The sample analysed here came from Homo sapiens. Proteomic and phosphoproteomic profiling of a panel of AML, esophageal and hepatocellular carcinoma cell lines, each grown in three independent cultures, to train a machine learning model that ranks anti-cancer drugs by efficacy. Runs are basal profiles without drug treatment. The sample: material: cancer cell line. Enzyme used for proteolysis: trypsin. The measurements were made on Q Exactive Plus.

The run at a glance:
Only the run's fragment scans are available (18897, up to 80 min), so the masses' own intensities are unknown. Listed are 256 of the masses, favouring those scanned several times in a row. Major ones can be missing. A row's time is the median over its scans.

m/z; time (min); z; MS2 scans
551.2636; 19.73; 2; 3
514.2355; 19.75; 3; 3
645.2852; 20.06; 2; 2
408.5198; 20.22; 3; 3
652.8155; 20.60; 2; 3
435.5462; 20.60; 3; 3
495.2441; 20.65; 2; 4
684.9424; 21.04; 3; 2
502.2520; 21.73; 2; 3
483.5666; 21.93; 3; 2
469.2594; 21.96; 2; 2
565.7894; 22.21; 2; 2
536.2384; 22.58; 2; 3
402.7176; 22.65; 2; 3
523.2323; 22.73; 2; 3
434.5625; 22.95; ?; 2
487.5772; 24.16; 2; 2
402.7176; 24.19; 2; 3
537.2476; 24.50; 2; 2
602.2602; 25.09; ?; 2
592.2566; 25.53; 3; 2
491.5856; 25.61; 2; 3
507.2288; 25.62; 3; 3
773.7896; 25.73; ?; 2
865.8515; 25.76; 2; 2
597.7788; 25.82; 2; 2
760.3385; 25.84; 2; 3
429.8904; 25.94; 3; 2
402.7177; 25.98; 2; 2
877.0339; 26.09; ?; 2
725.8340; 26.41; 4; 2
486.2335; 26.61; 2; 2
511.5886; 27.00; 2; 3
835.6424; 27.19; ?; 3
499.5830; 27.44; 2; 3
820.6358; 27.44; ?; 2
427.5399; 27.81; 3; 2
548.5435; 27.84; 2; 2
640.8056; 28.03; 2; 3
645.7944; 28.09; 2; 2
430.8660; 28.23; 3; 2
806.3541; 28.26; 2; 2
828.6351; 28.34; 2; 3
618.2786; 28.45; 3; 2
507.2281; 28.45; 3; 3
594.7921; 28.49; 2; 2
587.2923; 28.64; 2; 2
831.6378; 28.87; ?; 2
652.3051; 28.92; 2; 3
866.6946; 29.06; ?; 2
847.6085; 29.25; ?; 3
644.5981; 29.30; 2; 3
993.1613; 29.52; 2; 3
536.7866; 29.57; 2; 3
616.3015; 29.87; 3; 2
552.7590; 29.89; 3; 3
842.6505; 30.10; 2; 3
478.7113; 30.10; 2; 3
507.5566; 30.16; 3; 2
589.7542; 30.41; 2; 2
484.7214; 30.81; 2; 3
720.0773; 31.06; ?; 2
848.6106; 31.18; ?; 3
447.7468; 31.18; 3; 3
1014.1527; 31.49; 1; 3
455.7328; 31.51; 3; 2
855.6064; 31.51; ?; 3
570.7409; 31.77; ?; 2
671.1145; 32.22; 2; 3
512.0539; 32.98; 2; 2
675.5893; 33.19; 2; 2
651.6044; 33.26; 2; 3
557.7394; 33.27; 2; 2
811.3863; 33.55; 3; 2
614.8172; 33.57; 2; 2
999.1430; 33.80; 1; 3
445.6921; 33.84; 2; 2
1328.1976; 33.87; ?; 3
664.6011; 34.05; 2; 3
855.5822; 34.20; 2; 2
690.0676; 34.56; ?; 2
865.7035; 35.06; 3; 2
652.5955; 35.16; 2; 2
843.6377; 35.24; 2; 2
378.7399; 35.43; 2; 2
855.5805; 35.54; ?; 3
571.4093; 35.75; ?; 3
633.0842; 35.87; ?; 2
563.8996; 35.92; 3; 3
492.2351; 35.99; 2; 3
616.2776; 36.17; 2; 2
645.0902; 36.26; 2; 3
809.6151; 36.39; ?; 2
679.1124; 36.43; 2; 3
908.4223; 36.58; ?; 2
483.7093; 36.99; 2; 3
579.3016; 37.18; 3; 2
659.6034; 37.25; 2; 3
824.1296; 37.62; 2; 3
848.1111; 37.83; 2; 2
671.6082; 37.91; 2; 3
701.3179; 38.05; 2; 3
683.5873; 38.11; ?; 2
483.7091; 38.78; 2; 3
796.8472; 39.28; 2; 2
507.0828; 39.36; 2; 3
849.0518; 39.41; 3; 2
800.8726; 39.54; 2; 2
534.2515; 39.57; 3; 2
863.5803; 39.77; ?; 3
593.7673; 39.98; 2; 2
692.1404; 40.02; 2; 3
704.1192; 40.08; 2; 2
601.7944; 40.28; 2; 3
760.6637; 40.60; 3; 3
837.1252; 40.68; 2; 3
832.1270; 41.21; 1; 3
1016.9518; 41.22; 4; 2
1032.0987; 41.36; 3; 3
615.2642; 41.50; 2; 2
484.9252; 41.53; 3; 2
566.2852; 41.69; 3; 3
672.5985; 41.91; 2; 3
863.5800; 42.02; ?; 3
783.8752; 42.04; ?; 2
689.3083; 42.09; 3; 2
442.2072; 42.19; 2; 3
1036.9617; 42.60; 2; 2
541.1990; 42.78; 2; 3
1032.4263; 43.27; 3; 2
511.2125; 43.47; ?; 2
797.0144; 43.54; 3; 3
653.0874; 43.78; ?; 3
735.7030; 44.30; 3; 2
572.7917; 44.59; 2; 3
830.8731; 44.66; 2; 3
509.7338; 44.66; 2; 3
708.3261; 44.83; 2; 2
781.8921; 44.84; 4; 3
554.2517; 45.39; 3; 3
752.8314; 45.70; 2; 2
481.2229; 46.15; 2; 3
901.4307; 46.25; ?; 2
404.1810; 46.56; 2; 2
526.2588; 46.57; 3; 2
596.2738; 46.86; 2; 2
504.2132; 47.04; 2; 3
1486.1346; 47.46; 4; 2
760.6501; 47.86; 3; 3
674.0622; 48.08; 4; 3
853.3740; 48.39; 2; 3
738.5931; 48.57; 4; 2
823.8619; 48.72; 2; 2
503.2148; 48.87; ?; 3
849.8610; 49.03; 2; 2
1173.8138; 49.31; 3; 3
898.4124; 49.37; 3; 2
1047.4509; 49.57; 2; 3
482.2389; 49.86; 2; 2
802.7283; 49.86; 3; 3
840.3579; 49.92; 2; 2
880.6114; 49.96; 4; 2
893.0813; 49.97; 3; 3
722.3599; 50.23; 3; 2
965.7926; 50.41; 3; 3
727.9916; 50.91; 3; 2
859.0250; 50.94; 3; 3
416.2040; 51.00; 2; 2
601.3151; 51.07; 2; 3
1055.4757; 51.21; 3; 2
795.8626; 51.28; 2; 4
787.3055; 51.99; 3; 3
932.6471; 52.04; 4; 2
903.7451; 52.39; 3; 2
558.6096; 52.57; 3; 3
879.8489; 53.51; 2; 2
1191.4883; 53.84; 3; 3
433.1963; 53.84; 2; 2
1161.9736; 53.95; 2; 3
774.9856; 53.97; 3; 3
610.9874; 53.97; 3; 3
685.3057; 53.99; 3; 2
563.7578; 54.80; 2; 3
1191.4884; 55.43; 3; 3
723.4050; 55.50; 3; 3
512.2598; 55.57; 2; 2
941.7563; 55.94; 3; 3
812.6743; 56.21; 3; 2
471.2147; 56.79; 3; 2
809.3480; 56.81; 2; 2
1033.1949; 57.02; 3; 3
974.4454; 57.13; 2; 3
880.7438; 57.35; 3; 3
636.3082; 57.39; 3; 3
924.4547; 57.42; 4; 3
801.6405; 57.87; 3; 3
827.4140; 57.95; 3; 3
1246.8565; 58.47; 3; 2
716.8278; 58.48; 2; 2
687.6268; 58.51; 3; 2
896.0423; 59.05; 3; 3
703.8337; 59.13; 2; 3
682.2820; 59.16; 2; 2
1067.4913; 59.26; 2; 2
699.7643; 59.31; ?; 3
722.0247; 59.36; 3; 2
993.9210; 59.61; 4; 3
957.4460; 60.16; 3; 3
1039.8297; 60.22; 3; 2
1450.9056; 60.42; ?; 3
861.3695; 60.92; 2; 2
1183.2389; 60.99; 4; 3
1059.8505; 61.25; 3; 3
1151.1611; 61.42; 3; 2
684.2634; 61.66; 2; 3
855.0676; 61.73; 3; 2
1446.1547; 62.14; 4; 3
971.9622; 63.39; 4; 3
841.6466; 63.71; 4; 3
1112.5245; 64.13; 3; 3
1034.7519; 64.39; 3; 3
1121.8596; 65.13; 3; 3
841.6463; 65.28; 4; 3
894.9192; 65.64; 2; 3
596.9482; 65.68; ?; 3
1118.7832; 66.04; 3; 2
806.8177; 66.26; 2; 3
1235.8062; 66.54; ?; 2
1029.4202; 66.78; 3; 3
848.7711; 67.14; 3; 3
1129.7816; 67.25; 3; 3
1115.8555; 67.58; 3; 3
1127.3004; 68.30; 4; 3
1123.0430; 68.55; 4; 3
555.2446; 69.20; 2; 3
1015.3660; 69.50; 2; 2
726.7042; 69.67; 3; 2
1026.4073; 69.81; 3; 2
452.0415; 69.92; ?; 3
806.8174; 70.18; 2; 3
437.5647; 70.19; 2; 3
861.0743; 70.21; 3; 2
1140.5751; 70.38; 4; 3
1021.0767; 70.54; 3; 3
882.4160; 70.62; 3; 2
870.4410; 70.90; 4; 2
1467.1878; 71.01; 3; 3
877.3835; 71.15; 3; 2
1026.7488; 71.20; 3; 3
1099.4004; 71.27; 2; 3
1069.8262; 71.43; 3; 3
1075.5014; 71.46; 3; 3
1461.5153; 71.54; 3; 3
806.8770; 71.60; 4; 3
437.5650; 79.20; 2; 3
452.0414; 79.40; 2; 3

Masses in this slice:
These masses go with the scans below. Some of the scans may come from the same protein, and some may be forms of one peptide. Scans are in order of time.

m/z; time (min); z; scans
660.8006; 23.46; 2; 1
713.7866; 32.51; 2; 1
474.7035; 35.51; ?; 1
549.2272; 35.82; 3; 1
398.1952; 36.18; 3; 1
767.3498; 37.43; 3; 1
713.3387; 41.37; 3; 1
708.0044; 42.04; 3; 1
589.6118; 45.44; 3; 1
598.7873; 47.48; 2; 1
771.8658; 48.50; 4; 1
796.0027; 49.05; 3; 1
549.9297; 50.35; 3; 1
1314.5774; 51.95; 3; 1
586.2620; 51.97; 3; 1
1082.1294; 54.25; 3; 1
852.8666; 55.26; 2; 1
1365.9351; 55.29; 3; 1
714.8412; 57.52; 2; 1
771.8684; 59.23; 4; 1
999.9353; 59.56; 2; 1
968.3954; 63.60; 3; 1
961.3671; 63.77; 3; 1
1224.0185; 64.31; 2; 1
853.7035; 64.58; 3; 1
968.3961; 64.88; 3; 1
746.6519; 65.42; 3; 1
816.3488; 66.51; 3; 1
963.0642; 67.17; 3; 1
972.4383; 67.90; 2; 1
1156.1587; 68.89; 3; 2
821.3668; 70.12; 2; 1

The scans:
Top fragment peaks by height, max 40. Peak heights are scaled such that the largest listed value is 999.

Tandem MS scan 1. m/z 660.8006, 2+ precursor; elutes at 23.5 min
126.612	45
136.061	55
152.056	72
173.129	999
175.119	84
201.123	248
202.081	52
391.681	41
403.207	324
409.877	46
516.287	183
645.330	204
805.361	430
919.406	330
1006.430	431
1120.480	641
Peak assignments: 173.129 a2; 1120.480 y9; 1006.430 y8; 805.361 y6; 919.406 y7; 403.207 y3; 201.123 b2; 645.330 y5; 516.287 y4; 175.119 y1; 202.081 internal-NS
Likeliest peptide: TVNSNC[Carbamidomethyl]EINNR - 0.99

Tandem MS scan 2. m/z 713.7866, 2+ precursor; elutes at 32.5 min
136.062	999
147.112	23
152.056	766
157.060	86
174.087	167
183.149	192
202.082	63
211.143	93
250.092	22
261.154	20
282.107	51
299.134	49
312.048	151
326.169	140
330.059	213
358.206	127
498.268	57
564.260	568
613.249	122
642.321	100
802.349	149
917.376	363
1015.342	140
Peak assignments: 564.260 y11-98(2+); 917.376 y9-98; 183.149 internal-PL-28; 174.087 a2; 802.349 y8-98; 326.169 internal-PLD; 1015.342 y9; 358.206 y3; 613.249 y11(2+); 642.321 y7-98; 211.143 internal-PL; 202.082 b2; 498.268 y5-98; 282.107 b3-17; 299.134 b3; 147.112 y1; 261.154 y2
Likeliest peptide: NSPLDC[Carbamidomethyl]GSAS[Phospho]PNK - 0.90; NSPLDC[Carbamidomethyl]GS[Phospho]ASPNK - 0.05
The peaks do not settle the modification site.

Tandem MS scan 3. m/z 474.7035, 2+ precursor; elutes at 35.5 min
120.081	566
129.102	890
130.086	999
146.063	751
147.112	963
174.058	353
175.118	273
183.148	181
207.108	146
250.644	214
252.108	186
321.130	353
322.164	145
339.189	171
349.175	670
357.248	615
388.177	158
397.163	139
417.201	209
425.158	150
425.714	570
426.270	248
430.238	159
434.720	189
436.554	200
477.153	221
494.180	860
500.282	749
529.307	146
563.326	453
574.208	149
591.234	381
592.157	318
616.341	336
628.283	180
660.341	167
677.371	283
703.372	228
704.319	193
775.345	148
Peak assignments: 130.086 y1-17; 147.112 y1; 129.102 y1-18; 494.180 b4-98; 146.063 a1; 357.248 y3; 425.714 parent-98(2+); 563.326 y5-98; 591.234 b5-98; 174.058 b1; 592.157 b4; 677.371 y6-98; 426.270 y4-98; 704.319 b6-98; 252.108 internal-NH; 339.189 y6-98(2+); 388.177 y6(2+); 425.158 b3; 775.345 y6; 397.163 a3
Likeliest peptide: [Acetyl]-MNHS[Phospho]PLK - 0.99

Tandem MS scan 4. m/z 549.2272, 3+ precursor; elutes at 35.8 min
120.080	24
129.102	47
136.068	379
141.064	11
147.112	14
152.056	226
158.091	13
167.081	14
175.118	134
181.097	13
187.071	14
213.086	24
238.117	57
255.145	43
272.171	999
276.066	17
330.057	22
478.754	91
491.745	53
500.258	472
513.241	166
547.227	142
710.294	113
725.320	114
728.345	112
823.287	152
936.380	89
Peak assignments: 272.171 y2; 513.241 b5-98; 823.287 b7; 547.227 y4; 175.118 y1; 725.320 b7-98; 710.294 y5; 936.380 b8; 255.145 y2-17; 213.086 internal-PD; 276.066 internal-C[Carbamidomethyl]D; 158.091 y1-17; 141.064 b2-98
Likeliest peptide: AS[Phospho]RSEPDLYC[Carbamidomethyl]DPR - 0.75; ASRS[Phospho]EPDLYC[Carbamidomethyl]DPR - 0.20
The peaks do not settle the modification site.

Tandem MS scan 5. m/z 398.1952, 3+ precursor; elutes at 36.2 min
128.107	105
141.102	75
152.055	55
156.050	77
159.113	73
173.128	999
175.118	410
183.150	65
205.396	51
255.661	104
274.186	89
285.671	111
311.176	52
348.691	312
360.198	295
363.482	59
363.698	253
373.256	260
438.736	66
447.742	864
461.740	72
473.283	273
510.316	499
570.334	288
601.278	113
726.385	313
Peak assignments: 173.128 a2; 447.742 y8-98(2+); 510.316 y4; 175.118 y1; 726.385 y6; 373.256 y3; 363.698 y6(2+); 255.661 y4(2+); 274.186 y2; 311.176 y5-18(2+)
Likeliest peptide: SIS[Phospho]VSEHVVR - 0.95

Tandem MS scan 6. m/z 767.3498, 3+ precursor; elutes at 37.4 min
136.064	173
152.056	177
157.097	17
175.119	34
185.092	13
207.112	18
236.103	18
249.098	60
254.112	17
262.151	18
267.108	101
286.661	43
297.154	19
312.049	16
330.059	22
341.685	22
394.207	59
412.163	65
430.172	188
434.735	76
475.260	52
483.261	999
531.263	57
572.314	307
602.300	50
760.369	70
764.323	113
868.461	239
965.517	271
Peak assignments: 483.261 y10(2+); 572.314 y6; 965.517 y10; 868.461 y9; 430.172 b3; 267.108 b2; 434.735 y9(2+); 412.163 b3-18; 249.098 b2-18; 394.207 internal-PPAQ; 475.260 y5; 286.661 y6(2+); 175.119 y1; 341.685 y7-18(2+); 297.154 internal-PAQ; 262.151 y2; 157.097 internal-GV; 185.092 internal-SP
Likeliest peptide: EHYPVSSPSS[Phospho]PSPPAQPGGVSR - 0.35; EHYPVSS[Phospho]PSSPSPPAQPGGVSR - 0.25; EHYPVSSPSSPS[Phospho]PPAQPGGVSR - 0.10; EHYPVSSPS[Phospho]SPSPPAQPGGVSR - 0.10; none of these - 0.20
The peaks do not settle the modification site.

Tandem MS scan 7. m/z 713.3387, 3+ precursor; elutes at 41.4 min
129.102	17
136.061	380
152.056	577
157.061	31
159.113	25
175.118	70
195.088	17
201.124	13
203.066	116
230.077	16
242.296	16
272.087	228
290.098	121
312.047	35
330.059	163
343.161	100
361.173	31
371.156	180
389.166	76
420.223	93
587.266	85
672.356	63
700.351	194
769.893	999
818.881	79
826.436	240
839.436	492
Peak assignments: 769.893 y15-98(2+); 839.436 y8-98; 826.436 y16-98(2+); 272.087 b3-18; 371.156 b4-18; 290.098 b3; 203.066 b2; 420.223 y8-98(2+); 587.266 internal-PASHGH; 818.881 y15(2+); 389.166 b4; 175.118 y1; 361.173 a4; 195.088 internal-HG
Likeliest peptide: SDSVLPASHGHLPQAGS[Phospho]LER - 0.90

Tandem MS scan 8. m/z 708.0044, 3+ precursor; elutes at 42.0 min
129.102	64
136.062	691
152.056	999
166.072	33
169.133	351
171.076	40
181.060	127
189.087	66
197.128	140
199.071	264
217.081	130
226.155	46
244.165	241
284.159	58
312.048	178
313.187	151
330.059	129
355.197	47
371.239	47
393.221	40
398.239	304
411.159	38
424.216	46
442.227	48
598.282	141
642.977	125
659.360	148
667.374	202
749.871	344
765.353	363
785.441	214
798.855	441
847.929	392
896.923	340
Peak assignments: 798.855 y14(2+); 847.929 y16-98(2+); 765.353 y6; 169.133 internal-PV-28; 749.871 y14-98(2+); 896.923 y16(2+); 199.071 b2-18; 244.165 y2; 667.374 y6-98; 313.187 y3-98; 598.282 y16(3+); 197.128 internal-PV; 217.081 b2; 189.087 a2; 129.102 y1-18; 284.159 internal-PVS; 355.197 internal-PEK; 226.155 y2-18; 411.159 y3
Likeliest peptide: ESLPVSGEESQLTPEKS[Phospho]PK - 0.90

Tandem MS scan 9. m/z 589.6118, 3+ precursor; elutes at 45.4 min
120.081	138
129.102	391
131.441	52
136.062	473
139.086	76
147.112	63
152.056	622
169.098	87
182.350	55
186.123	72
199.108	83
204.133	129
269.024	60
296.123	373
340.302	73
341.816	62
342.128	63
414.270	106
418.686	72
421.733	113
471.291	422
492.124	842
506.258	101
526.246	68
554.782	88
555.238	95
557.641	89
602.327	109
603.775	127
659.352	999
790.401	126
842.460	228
Peak assignments: none
Likeliest peptide: no peptide assigned

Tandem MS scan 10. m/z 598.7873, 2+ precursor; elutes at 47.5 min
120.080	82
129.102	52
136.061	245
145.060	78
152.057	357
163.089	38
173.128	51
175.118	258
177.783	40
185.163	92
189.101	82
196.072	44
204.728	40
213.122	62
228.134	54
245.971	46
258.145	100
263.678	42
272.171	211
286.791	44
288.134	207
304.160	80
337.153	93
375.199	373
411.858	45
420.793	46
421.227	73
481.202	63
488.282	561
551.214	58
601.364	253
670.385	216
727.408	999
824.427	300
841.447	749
Peak assignments: 727.408 y7-98; 841.447 y8-98; 488.282 y4; 375.199 y3; 175.118 y1; 601.364 y5; 670.385 y6-98; 258.145 b3; 304.160 y2; 145.060 b2; 421.227 y8-98(2+); 228.134 internal-LN
Likeliest peptide: SGLNGS[Phospho]ILAER - 0.99

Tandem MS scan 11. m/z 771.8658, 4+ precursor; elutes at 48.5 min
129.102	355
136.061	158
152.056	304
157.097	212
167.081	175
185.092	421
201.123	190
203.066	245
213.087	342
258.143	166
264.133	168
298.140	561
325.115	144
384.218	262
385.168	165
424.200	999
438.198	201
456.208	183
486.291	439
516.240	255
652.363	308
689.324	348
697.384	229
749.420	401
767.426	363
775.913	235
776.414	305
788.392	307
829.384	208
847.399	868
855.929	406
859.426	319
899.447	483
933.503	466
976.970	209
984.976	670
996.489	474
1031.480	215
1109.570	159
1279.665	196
Peak assignments: 424.200 y7(2+); 847.399 y7; 298.140 b3-18; 899.447 y17-17(2+); 933.503 y9-98; 486.291 y4; 185.092 internal-PS; 749.420 y7-98; 129.102 y1-18; 859.426 y16(2+); 652.363 y6-98; 516.240 y9(2+); 203.066 b2; 1031.480 y9; 157.097 internal-PS-28; 829.384 y7-18; 201.123 internal-SI; 456.208 b5-18; 167.081 internal-PS-18; 258.143 y2-18; 385.168 b4-18
Likeliest peptide: DSISAVSSEKVS[Phospho]PSKSPSLSPSPPS[Phospho]PLEK - 0.20; DSISAVSSEKVSPSKSPSLS[Phospho]PSPPS[Phospho]PLEK - 0.10; DSISAVS[Phospho]SEKVSPSKSPSLSPSPPS[Phospho]PLEK - 0.05; DSIS[Phospho]AVSSEKVSPSKSPSLSPSPPS[Phospho]PLEK - 0.05; none of these - 0.60
The peaks do not settle the modification site.

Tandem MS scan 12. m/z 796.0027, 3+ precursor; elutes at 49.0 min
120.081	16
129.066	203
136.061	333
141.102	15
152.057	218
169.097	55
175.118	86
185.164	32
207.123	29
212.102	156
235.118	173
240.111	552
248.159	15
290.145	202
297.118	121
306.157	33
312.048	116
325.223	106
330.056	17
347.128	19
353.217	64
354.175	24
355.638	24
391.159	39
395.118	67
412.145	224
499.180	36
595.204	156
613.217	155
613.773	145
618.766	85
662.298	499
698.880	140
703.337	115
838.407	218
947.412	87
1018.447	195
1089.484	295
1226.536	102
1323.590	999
Peak assignments: 1323.590 y12; 662.298 y12(2+); 1089.484 y10; 412.145 b4-98; 838.407 y16(2+); 290.145 y2; 1018.447 y9; 235.118 internal-PH; 212.102 internal-NP; 613.217 b6-98; 613.773 y11(2+); 297.118 b3-98; 703.337 y6; 1226.536 y11; 947.412 y8; 175.118 y1; 353.217 internal-PAAI; 169.097 internal-PA; 499.180 b5-98; 306.157 internal-PHA; 207.123 internal-PH-28; 354.175 internal-NPAA; 141.102 internal-PA-28
Likeliest peptide: [Acetyl]-S[Phospho]QGDSNPAAIPHAAEDIQGDDR - 0.98

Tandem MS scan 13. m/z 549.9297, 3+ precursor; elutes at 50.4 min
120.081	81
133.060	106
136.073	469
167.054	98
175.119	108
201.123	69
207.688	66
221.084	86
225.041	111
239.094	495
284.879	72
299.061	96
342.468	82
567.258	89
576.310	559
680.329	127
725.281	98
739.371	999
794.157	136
Peak assignments: 739.371 y6; 576.310 y5; 136.073 imm. Y; 175.119 y1; 725.281 b7; 201.123 b2
Likeliest peptide: LSS[Phospho]ATANALYSSNLR - 0.50; LSSAT[Phospho]ANALYSSNLR - 0.30; LS[Phospho]SATANALYSSNLR - 0.10
The peaks do not settle the modification site.

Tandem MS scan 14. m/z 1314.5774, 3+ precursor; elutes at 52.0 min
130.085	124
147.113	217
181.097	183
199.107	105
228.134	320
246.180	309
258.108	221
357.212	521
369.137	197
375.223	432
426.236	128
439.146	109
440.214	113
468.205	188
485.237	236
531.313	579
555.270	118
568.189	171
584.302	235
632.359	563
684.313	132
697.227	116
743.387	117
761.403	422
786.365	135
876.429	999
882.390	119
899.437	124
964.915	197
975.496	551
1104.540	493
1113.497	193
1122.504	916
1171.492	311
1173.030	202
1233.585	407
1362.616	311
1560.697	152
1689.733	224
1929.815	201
Peak assignments: none
Likeliest peptide: unknown

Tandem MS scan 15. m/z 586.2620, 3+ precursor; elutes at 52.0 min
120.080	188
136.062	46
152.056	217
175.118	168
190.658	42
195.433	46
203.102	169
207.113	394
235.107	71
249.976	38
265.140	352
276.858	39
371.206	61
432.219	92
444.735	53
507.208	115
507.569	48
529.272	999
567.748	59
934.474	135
Peak assignments: 529.272 y5; 207.113 a2; 265.140 y5(2+); 120.080 imm. F; 175.118 y1; 432.219 y4; 235.107 b2
Likeliest peptide: SFQSLAC[Carbamidomethyl]S[Phospho]PGLPAADR - 0.80; SFQS[Phospho]LAC[Carbamidomethyl]SPGLPAADR - 0.10
The peaks do not settle the modification site.

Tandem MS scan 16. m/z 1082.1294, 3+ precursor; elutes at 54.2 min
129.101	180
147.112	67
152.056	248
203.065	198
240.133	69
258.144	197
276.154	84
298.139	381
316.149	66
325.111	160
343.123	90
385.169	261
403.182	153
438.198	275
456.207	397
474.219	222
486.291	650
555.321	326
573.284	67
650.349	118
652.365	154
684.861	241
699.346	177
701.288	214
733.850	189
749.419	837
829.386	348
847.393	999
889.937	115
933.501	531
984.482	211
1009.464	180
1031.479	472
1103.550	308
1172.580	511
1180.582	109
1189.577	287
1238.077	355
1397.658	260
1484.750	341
Peak assignments: 847.393 y7; 749.419 y7-98; 486.291 y4; 933.501 y9-98; 1172.580 b12-98; 1031.479 y9; 456.207 b5-18; 298.139 b3-18; 829.386 y7-18; 1484.750 b15-98; 1103.550 b11; 385.169 b4-18; 1397.658 y13-98; 474.219 b5; 701.288 internal-PPS[Phospho]PLE; 203.065 b2; 258.144 y2-18; 129.101 y1-18; 699.346 y13-98(2+); 652.365 y6-98; 403.182 b4; 276.154 y2; 573.284 b6; 147.112 y1; 316.149 b3
Likeliest peptide: DSISAVSSEKVS[Phospho]PSKS[Phospho]PSLS[Phospho]PSPPS[Phospho]PLEK - 0.55; DSISAVSSEKVSPS[Phospho]KS[Phospho]PSLS[Phospho]PSPPS[Phospho]PLEK - 0.15; DSISAVSSEKVS[Phospho]PSKS[Phospho]PS[Phospho]LSPSPPS[Phospho]PLEK - 0.10; DSISAVSSEKVS[Phospho]PS[Phospho]KSPSLS[Phospho]PSPPS[Phospho]PLEK - 0.10
The peaks do not settle the modification site.

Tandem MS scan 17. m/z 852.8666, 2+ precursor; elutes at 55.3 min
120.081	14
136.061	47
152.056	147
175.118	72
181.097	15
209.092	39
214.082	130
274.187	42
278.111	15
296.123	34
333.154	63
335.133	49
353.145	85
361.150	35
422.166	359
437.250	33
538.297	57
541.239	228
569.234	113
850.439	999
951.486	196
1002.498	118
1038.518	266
Peak assignments: 850.439 y8; 422.166 b5-98; 1038.518 y10; 951.486 y9; 569.234 b6-98; 353.145 b4; 175.118 y1; 538.297 y4; 335.133 b4-18; 274.187 y2; 209.092 b2; 296.123 b3; 437.250 y3; 278.111 b3-18; 181.097 a2; 120.081 imm. F
Likeliest peptide: [Gln->pyro-Glu]-QPSGS[Phospho]FSTPGSATYVR - 0.90; [Gln->pyro-Glu]-QPS[Phospho]GSFSTPGSATYVR - 0.05
The peaks do not settle the modification site.

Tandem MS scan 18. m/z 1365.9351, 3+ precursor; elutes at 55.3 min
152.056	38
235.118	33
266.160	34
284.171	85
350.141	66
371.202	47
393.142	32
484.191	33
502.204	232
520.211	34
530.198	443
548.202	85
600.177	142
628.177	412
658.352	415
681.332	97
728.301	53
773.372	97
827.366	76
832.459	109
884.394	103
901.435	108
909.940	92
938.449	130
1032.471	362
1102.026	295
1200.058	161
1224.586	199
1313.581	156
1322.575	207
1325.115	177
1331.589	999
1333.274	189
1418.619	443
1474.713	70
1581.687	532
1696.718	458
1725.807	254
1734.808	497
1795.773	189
Peak assignments: 1331.589 y12; 1581.687 y14; 1734.808 y33(2+); 1696.718 y15; 1418.619 y13; 530.198 b5-98; 658.352 y6; 628.177 b5; 1032.471 y9; 1102.026 b22-98(2+); 1725.807 y33-18(2+); 1322.575 b13; 1224.586 b13-98; 1795.773 y16; 1333.274 parent-98(3+); 1313.581 y12-18; 600.177 a5; 938.449 b19-98(2+); 901.435 y8; 884.394 b9-98; 681.332 b14-98(2+); 773.372 y7; 909.940 b18-98(2+); 284.171 y2; 827.366 b8-98; 728.301 b7-98; 371.202 y3; 266.160 y2-18; 235.118 internal-HP; 393.142 b4-98
Likeliest peptide: [Gln->pyro-Glu]-QS[Phospho]PDHPTVGAGVLHITENGPTEVDYSPSDMQDSSLSHK - 0.98

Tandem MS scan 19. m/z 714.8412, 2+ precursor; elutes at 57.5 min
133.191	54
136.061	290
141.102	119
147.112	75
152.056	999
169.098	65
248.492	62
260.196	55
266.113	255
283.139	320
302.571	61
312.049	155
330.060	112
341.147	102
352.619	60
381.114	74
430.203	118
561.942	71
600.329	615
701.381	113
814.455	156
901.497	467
Peak assignments: 600.329 y5; 901.497 y8; 283.139 b3-98; 814.455 y7; 430.203 b4-98; 701.381 y6; 147.112 y1; 381.114 b3; 169.098 b2-98; 260.196 y2
Likeliest peptide: S[Phospho]VNFSLTPNEIK - 0.99

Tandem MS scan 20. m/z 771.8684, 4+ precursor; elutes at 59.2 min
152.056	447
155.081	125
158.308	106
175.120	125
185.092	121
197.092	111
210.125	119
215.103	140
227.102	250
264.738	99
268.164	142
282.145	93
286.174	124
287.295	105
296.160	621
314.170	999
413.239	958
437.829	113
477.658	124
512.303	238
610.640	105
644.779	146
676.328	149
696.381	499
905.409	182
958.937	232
Peak assignments: 314.170 b3; 413.239 b4; 296.160 b3-18; 696.381 y6; 227.102 internal-EP; 512.303 b5; 958.937 y19(2+); 215.103 b2; 175.120 y1; 286.174 a3; 185.092 internal-PS; 197.092 b2-18
Likeliest peptide: [Acetyl]-ATVVVEATEPEPSGSIANPAASTS[Phospho]PSLSHR - 0.30; [Acetyl]-ATVVVEATEPEPSGSIANPAAS[Phospho]TSPSLSHR - 0.10; [Acetyl]-ATVVVEATEPEPSGS[Phospho]IANPAASTSPSLSHR - 0.05; [Acetyl]-ATVVVEATEPEPS[Phospho]GSIANPAASTSPSLSHR - 0.05; none of these - 0.50
The peaks do not settle the modification site.

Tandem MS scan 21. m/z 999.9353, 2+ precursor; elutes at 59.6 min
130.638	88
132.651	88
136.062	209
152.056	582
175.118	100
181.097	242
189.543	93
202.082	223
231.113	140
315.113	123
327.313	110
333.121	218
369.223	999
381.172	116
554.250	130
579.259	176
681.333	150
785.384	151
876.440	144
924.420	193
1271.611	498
Peak assignments: 369.223 y3; 1271.611 y11-98; 202.082 b2; 333.121 b3; 924.420 y8-98; 681.333 y6-98; 315.113 b3-18; 175.118 y1
Likeliest peptide: NSMPTVSFLDQDQS[Phospho]PPR - 0.90

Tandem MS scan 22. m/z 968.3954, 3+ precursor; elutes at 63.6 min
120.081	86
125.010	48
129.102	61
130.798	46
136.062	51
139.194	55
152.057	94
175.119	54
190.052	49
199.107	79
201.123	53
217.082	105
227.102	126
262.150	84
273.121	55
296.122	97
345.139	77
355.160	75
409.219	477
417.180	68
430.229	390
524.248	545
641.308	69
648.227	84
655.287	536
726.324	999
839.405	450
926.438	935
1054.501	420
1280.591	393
Peak assignments: 726.324 y6; 926.438 y8; 524.248 y4; 655.287 y5; 409.219 y3; 839.405 y7; 1054.501 y9; 1280.591 y11; 227.102 internal-PE; 217.082 b2; 120.081 imm. F; 648.227 b6-18; 262.150 y2; 199.107 internal-PE-28; 345.139 b3; 355.160 internal-PEQ; 175.119 y1; 201.123 internal-SI
Likeliest peptide: SEQSSM[Oxidation]SIEFGQES[Phospho]PEQSLAMDFSR - 0.70; SEQS[Phospho]SM[Oxidation]SIEFGQESPEQSLAMDFSR - 0.10; SEQSS[Phospho]M[Oxidation]SIEFGQESPEQSLAMDFSR - 0.10; SEQSSM[Oxidation]S[Phospho]IEFGQESPEQSLAMDFSR - 0.10
The peaks do not settle the modification site.

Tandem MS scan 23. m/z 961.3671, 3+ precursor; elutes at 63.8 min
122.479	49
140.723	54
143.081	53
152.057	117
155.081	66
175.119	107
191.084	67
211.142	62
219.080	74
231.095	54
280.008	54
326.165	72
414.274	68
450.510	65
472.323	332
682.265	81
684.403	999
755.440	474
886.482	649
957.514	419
Peak assignments: 684.403 y6; 886.482 y8; 755.440 y7; 957.514 y9; 472.323 y4; 175.119 y1; 219.080 b2; 191.084 a2; 231.095 internal-TE
Likeliest peptide: SMMGDDEDAC[Carbamidomethyl]S[Phospho]DTEATEAMAPDILAR - 0.35; SMMGDDEDAC[Carbamidomethyl]SDTEAT[Phospho]EAMAPDILAR - 0.25; SMMGDDEDAC[Carbamidomethyl]SDT[Phospho]EATEAMAPDILAR - 0.20; S[Phospho]MMGDDEDAC[Carbamidomethyl]SDTEATEAMAPDILAR - 0.10
The peaks do not settle the modification site.

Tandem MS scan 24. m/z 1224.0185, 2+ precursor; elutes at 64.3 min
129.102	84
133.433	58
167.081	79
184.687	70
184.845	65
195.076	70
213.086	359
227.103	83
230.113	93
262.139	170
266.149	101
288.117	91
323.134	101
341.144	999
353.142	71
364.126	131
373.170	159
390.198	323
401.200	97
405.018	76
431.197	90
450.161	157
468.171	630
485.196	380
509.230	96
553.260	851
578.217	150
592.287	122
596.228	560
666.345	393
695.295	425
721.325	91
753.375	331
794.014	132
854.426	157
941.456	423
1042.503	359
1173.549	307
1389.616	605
Peak assignments: 341.144 internal-PDQ; 553.260 y4; 468.171 b5; 1389.616 y12; 596.228 b6; 695.295 b7; 941.456 y8; 666.345 y5; 213.086 internal-PD; 1042.503 y9; 753.375 y6; 390.198 y3; 1173.549 y10; 262.139 y2; 373.170 y3-17; 450.161 b5-18; 854.426 y7; 578.217 b6-18; 364.126 internal-VS[Phospho]P; 129.102 y1-18; 353.142 b4
Likeliest peptide: [Gln->pyro-Glu]-QGSPDQVS[Phospho]PVSEMTSTSLYQDK - 0.98

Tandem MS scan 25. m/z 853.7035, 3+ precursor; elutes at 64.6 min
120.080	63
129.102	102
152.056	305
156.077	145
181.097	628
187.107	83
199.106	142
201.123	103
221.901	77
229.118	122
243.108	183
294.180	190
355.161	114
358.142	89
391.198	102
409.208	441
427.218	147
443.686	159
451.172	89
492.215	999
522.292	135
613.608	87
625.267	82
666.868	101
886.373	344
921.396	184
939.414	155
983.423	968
Peak assignments: 492.215 y9(2+); 983.423 y9; 181.097 internal-PT-18; 409.208 b4-18; 886.373 y8; 243.108 y2; 443.686 y8(2+); 427.218 b4; 156.077 y1; 199.106 internal-PT; 522.292 b5-18; 229.118 b2; 201.123 a2; 358.142 internal-PME
Likeliest peptide: DLPTIPGVTS[Phospho]PSSDEPPMEASQSH - 0.55; DLPTIPGVTSPS[Phospho]SDEPPMEASQSH - 0.10; DLPTIPGVTSPSS[Phospho]DEPPMEASQSH - 0.10; DLPTIPGVT[Phospho]SPSSDEPPMEASQSH - 0.10
The peaks do not settle the modification site.

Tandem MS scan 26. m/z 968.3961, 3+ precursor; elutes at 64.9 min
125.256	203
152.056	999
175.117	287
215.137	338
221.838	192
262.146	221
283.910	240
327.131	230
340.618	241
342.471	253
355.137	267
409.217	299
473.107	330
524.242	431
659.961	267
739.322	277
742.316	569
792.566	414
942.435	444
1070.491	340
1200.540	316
Peak assignments: 742.316 y6; 942.435 y8; 524.242 y4; 1070.491 y9; 409.217 y3; 175.117 y1; 327.131 b3-18; 262.146 y2
Likeliest peptide: SEQSSMSIEFGQES[Phospho]PEQSLAM[Oxidation]DFSR - 0.50; S[Phospho]EQSSMSIEFGQESPEQSLAM[Oxidation]DFSR - 0.15; SEQS[Phospho]SMSIEFGQESPEQSLAM[Oxidation]DFSR - 0.10; SEQSSMS[Phospho]IEFGQESPEQSLAM[Oxidation]DFSR - 0.10; none of these - 0.15
The peaks do not settle the modification site.

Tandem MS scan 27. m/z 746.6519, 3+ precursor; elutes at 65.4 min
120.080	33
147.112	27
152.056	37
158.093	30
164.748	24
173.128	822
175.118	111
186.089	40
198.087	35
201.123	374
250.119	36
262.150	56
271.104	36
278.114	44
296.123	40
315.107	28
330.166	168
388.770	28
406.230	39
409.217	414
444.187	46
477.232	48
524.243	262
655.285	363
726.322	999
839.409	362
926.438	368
Peak assignments: 726.322 y6; 173.128 a2; 409.217 y3; 201.123 b2; 926.438 y8; 655.285 y5; 839.409 y7; 524.243 y4; 330.166 b3; 175.118 y1; 262.150 y2; 477.232 b4; 186.089 internal-GQ; 120.080 imm. F; 158.093 y1-17
Likeliest peptide: SIEFGQES[Phospho]PEQSLAMDFSR - 0.99

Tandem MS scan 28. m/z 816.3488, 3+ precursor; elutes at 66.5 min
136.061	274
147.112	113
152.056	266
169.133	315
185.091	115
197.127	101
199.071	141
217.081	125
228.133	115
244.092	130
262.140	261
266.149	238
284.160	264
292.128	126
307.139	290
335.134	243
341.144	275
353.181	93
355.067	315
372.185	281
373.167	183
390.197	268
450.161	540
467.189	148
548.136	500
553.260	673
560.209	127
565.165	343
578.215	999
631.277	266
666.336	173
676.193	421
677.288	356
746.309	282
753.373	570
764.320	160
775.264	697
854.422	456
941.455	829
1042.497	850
The same neutral mass as scan 24, at another charge, but 2 min later. A modification may sit on another residue here, which would move the fragments between the two sites. Shared peaks include scan 24's y2, y3, y4, y5, y6, y7, y8 and y9.
Peak assignments: 578.215 b6-98; 1042.497 y9; 941.455 y8; 775.264 b7; 553.260 y4; 753.373 y6; 450.161 b5-98; 548.136 b5; 854.422 y7; 676.193 b6; 677.288 b7-98; 169.133 internal-PV-28; 372.185 y3-18; 341.144 internal-PDQ; 390.197 y3; 284.160 internal-VSP; 262.140 y2; 335.134 b4-98; 266.149 internal-VSP-18; 373.167 y3-17; 666.336 y5; 764.320 b8-98; 199.071 internal-SE-18; 244.092 internal-DQ; 292.128 internal-YQ; 217.081 internal-SE; 228.133 internal-QV; 185.091 internal-SP; 147.112 y1; 197.127 internal-PV
Likeliest peptide: [Gln->pyro-Glu]-QGS[Phospho]PDQVSPVSEMTSTSLYQDK - 0.99

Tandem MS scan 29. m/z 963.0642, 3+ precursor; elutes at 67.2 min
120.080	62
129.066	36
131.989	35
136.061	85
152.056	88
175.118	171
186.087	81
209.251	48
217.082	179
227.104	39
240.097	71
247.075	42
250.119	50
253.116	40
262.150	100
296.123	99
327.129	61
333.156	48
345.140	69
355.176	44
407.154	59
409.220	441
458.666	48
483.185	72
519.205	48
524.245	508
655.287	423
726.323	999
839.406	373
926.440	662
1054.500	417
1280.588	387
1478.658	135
Compared with scan 27, the neutral mass is about 649.24 Da heavier. Recurring here: scan 27's y1, y2, y3, y4, y5, y6, y7 and y8.
Peak assignments: 726.323 y6; 926.440 y8; 524.245 y4; 409.220 y3; 655.287 y5; 1054.500 y9; 1280.588 y11; 839.406 y7; 217.082 b2; 175.118 y1; 1478.658 y13-98; 262.150 y2; 186.087 internal-GQ; 345.140 b3; 120.080 imm. F; 327.129 b3-18; 519.205 b5; 333.156 internal-FGQ; 247.075 internal-MD; 227.104 internal-PE
Likeliest peptide: SEQSSMSIEFGQES[Phospho]PEQSLAMDFSR - 0.80; SEQSSMS[Phospho]IEFGQESPEQSLAMDFSR - 0.10
The peaks do not settle the modification site.

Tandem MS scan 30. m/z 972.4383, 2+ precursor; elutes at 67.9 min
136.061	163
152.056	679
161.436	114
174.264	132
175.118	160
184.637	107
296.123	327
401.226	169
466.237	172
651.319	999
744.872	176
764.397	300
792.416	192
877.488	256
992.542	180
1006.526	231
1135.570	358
Peak assignments: 651.319 y5; 1135.570 y9; 296.123 b3-98; 764.397 y6; 877.488 y7; 1006.526 y8; 466.237 y3; 175.118 y1
Likeliest peptide: S[Phospho]PENSTLEEILGQYQR - 0.70; SPENS[Phospho]TLEEILGQYQR - 0.20; SPENST[Phospho]LEEILGQYQR - 0.05
The peaks do not settle the modification site.

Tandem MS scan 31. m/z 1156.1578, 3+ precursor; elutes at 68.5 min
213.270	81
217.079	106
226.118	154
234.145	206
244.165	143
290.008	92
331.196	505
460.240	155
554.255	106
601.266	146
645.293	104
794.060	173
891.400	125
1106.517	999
Peak assignments: 1106.517 y9; 460.240 y4; 226.118 internal-PQ; 244.165 y2; 217.079 b2; 645.293 b6-18
Likeliest peptide: SEGFELY[Phospho]NNSTQN[Deamidated]GSPESPQLPWAEYSEPK - 0.35; SEGFELY[Phospho]N[Deamidated]NSTQNGSPESPQLPWAEYSEPK - 0.05; SEGFELY[Phospho]NN[Deamidated]STQNGSPESPQLPWAEYSEPK - 0.05; none of these - 0.55

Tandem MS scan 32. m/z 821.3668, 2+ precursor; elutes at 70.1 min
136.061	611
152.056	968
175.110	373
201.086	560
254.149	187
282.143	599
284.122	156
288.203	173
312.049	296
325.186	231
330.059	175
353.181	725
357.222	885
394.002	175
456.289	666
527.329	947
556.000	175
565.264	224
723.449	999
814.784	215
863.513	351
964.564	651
Peak assignments: 723.449 y7-98; 527.329 y5-98; 357.222 y3-98; 353.181 b4; 456.289 y4-98; 282.143 b3; 201.086 internal-AE; 325.186 a4; 565.264 b6-18; 254.149 a3; 288.203 y2
Likeliest peptide: [Gln->pyro-Glu]-QGLAETAS[Phospho]PVAVS[Phospho]LR - 0.55; [Gln->pyro-Glu]-QGLAET[Phospho]ASPVAVS[Phospho]LR - 0.40
The peaks do not settle the modification site.

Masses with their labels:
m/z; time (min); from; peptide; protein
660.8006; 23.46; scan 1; TVNSNC[Carbamidomethyl]EINNR; PCM1
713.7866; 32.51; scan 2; NSPLDC[Carbamidomethyl]GSAS[Phospho]PNK (site uncertain); ANKRD17
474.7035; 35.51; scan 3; [Acetyl]-MNHS[Phospho]PLK; PKP1
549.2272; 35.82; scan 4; AS[Phospho]RSEPDLYC[Carbamidomethyl]DPR (site uncertain); PKP1
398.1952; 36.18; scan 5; SIS[Phospho]VSEHVVR; TSC2
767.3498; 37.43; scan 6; EHYPVSSPSS[Phospho]PSPPAQPGGVSR (only a guess); ANKRD17, if the peptide is right
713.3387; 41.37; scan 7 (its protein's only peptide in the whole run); SDSVLPASHGHLPQAGS[Phospho]LER; MINK1 (rests on one peptide)
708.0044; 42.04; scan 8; ESLPVSGEESQLTPEKS[Phospho]PK; AKAP11
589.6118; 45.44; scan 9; unassigned; -
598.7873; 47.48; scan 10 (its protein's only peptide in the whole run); SGLNGS[Phospho]ILAER; CENPN (rests on one peptide)
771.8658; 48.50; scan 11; DSISAVSSEKVS[Phospho]PSKSPSLSPSPPS[Phospho]PLEK (only a guess); MAP1B, if the peptide is right
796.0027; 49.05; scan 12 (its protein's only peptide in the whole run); [Acetyl]-S[Phospho]QGDSNPAAIPHAAEDIQGDDR; PAFAH1B2 (rests on one peptide)
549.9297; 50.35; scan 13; LSS[Phospho]ATANALYSSNLR (site uncertain); FAM83H
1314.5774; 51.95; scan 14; unassigned; -
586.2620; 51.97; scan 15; SFQSLAC[Carbamidomethyl]S[Phospho]PGLPAADR (site uncertain); PDLIM2
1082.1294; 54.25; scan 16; DSISAVSSEKVS[Phospho]PSKS[Phospho]PSLS[Phospho]PSPPS[Phospho]PLEK (site uncertain); MAP1B
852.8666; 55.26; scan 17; [Gln->pyro-Glu]-QPSGS[Phospho]FSTPGSATYVR (site uncertain); SIPA1L3
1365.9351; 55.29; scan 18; [Gln->pyro-Glu]-QS[Phospho]PDHPTVGAGVLHITENGPTEVDYSPSDMQDSSLSHK; MAP1B
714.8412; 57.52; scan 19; S[Phospho]VNFSLTPNEIK; MAP1B
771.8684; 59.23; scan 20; [Acetyl]-ATVVVEATEPEPSGSIANPAASTS[Phospho]PSLSHR (only a guess); MAP1B, if the peptide is right
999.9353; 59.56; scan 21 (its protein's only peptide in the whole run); NSMPTVSFLDQDQS[Phospho]PPR; ARHGAP32 (rests on one peptide)
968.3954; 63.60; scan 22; SEQSSM[Oxidation]SIEFGQES[Phospho]PEQSLAMDFSR (site uncertain); MAP1B
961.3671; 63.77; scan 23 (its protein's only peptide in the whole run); SMMGDDEDAC[Carbamidomethyl]S[Phospho]DTEATEAMAPDILAR (site uncertain); PPP1R2 (rests on one peptide)
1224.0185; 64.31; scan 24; [Gln->pyro-Glu]-QGSPDQVS[Phospho]PVSEMTSTSLYQDK; MAP1B
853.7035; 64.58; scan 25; DLPTIPGVTS[Phospho]PSSDEPPMEASQSH (site uncertain); EIF4EBP1
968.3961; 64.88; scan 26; SEQSSMSIEFGQES[Phospho]PEQSLAM[Oxidation]DFSR (only a guess); MAP1B, if the peptide is right
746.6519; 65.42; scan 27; SIEFGQES[Phospho]PEQSLAMDFSR; MAP1B
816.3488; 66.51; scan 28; [Gln->pyro-Glu]-QGS[Phospho]PDQVSPVSEMTSTSLYQDK; MAP1B
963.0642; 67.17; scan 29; SEQSSMSIEFGQES[Phospho]PEQSLAMDFSR (site uncertain); MAP1B
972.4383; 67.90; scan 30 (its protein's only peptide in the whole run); S[Phospho]PENSTLEEILGQYQR (site uncertain); SDCCAG8 (rests on one peptide)
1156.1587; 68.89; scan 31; SEGFELY[Phospho]NNSTQN[Deamidated]GSPESPQLPWAEYSEPK (only a guess); AFDN, if the peptide is right
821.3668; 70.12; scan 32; [Gln->pyro-Glu]-QGLAETAS[Phospho]PVAVS[Phospho]LR (site uncertain); PCM1

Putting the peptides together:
- Scans 1 and 32: 2 peptides of Pericentriolar material 1 protein (PCM1, Q15154). These scans cover residues 577-587 and 854-868 of its 2024 residues.
- Scans 3 and 4: 2 peptides of Plakophilin-1 (PKP1, Q13835). These scans cover residues 1-7 and 152-164 of its 747 residues.
- Scans 16, 18, 19, 22, 24, 27, 28 and 29: 6 peptides of Microtubule-associated protein 1B (MAP1B, P46821). These scans cover residues 1241-1269, 1276-1287, 1436-1457 and 1640-1702 of its 2468 residues. Scans 11, 20 and 26 may belong here too.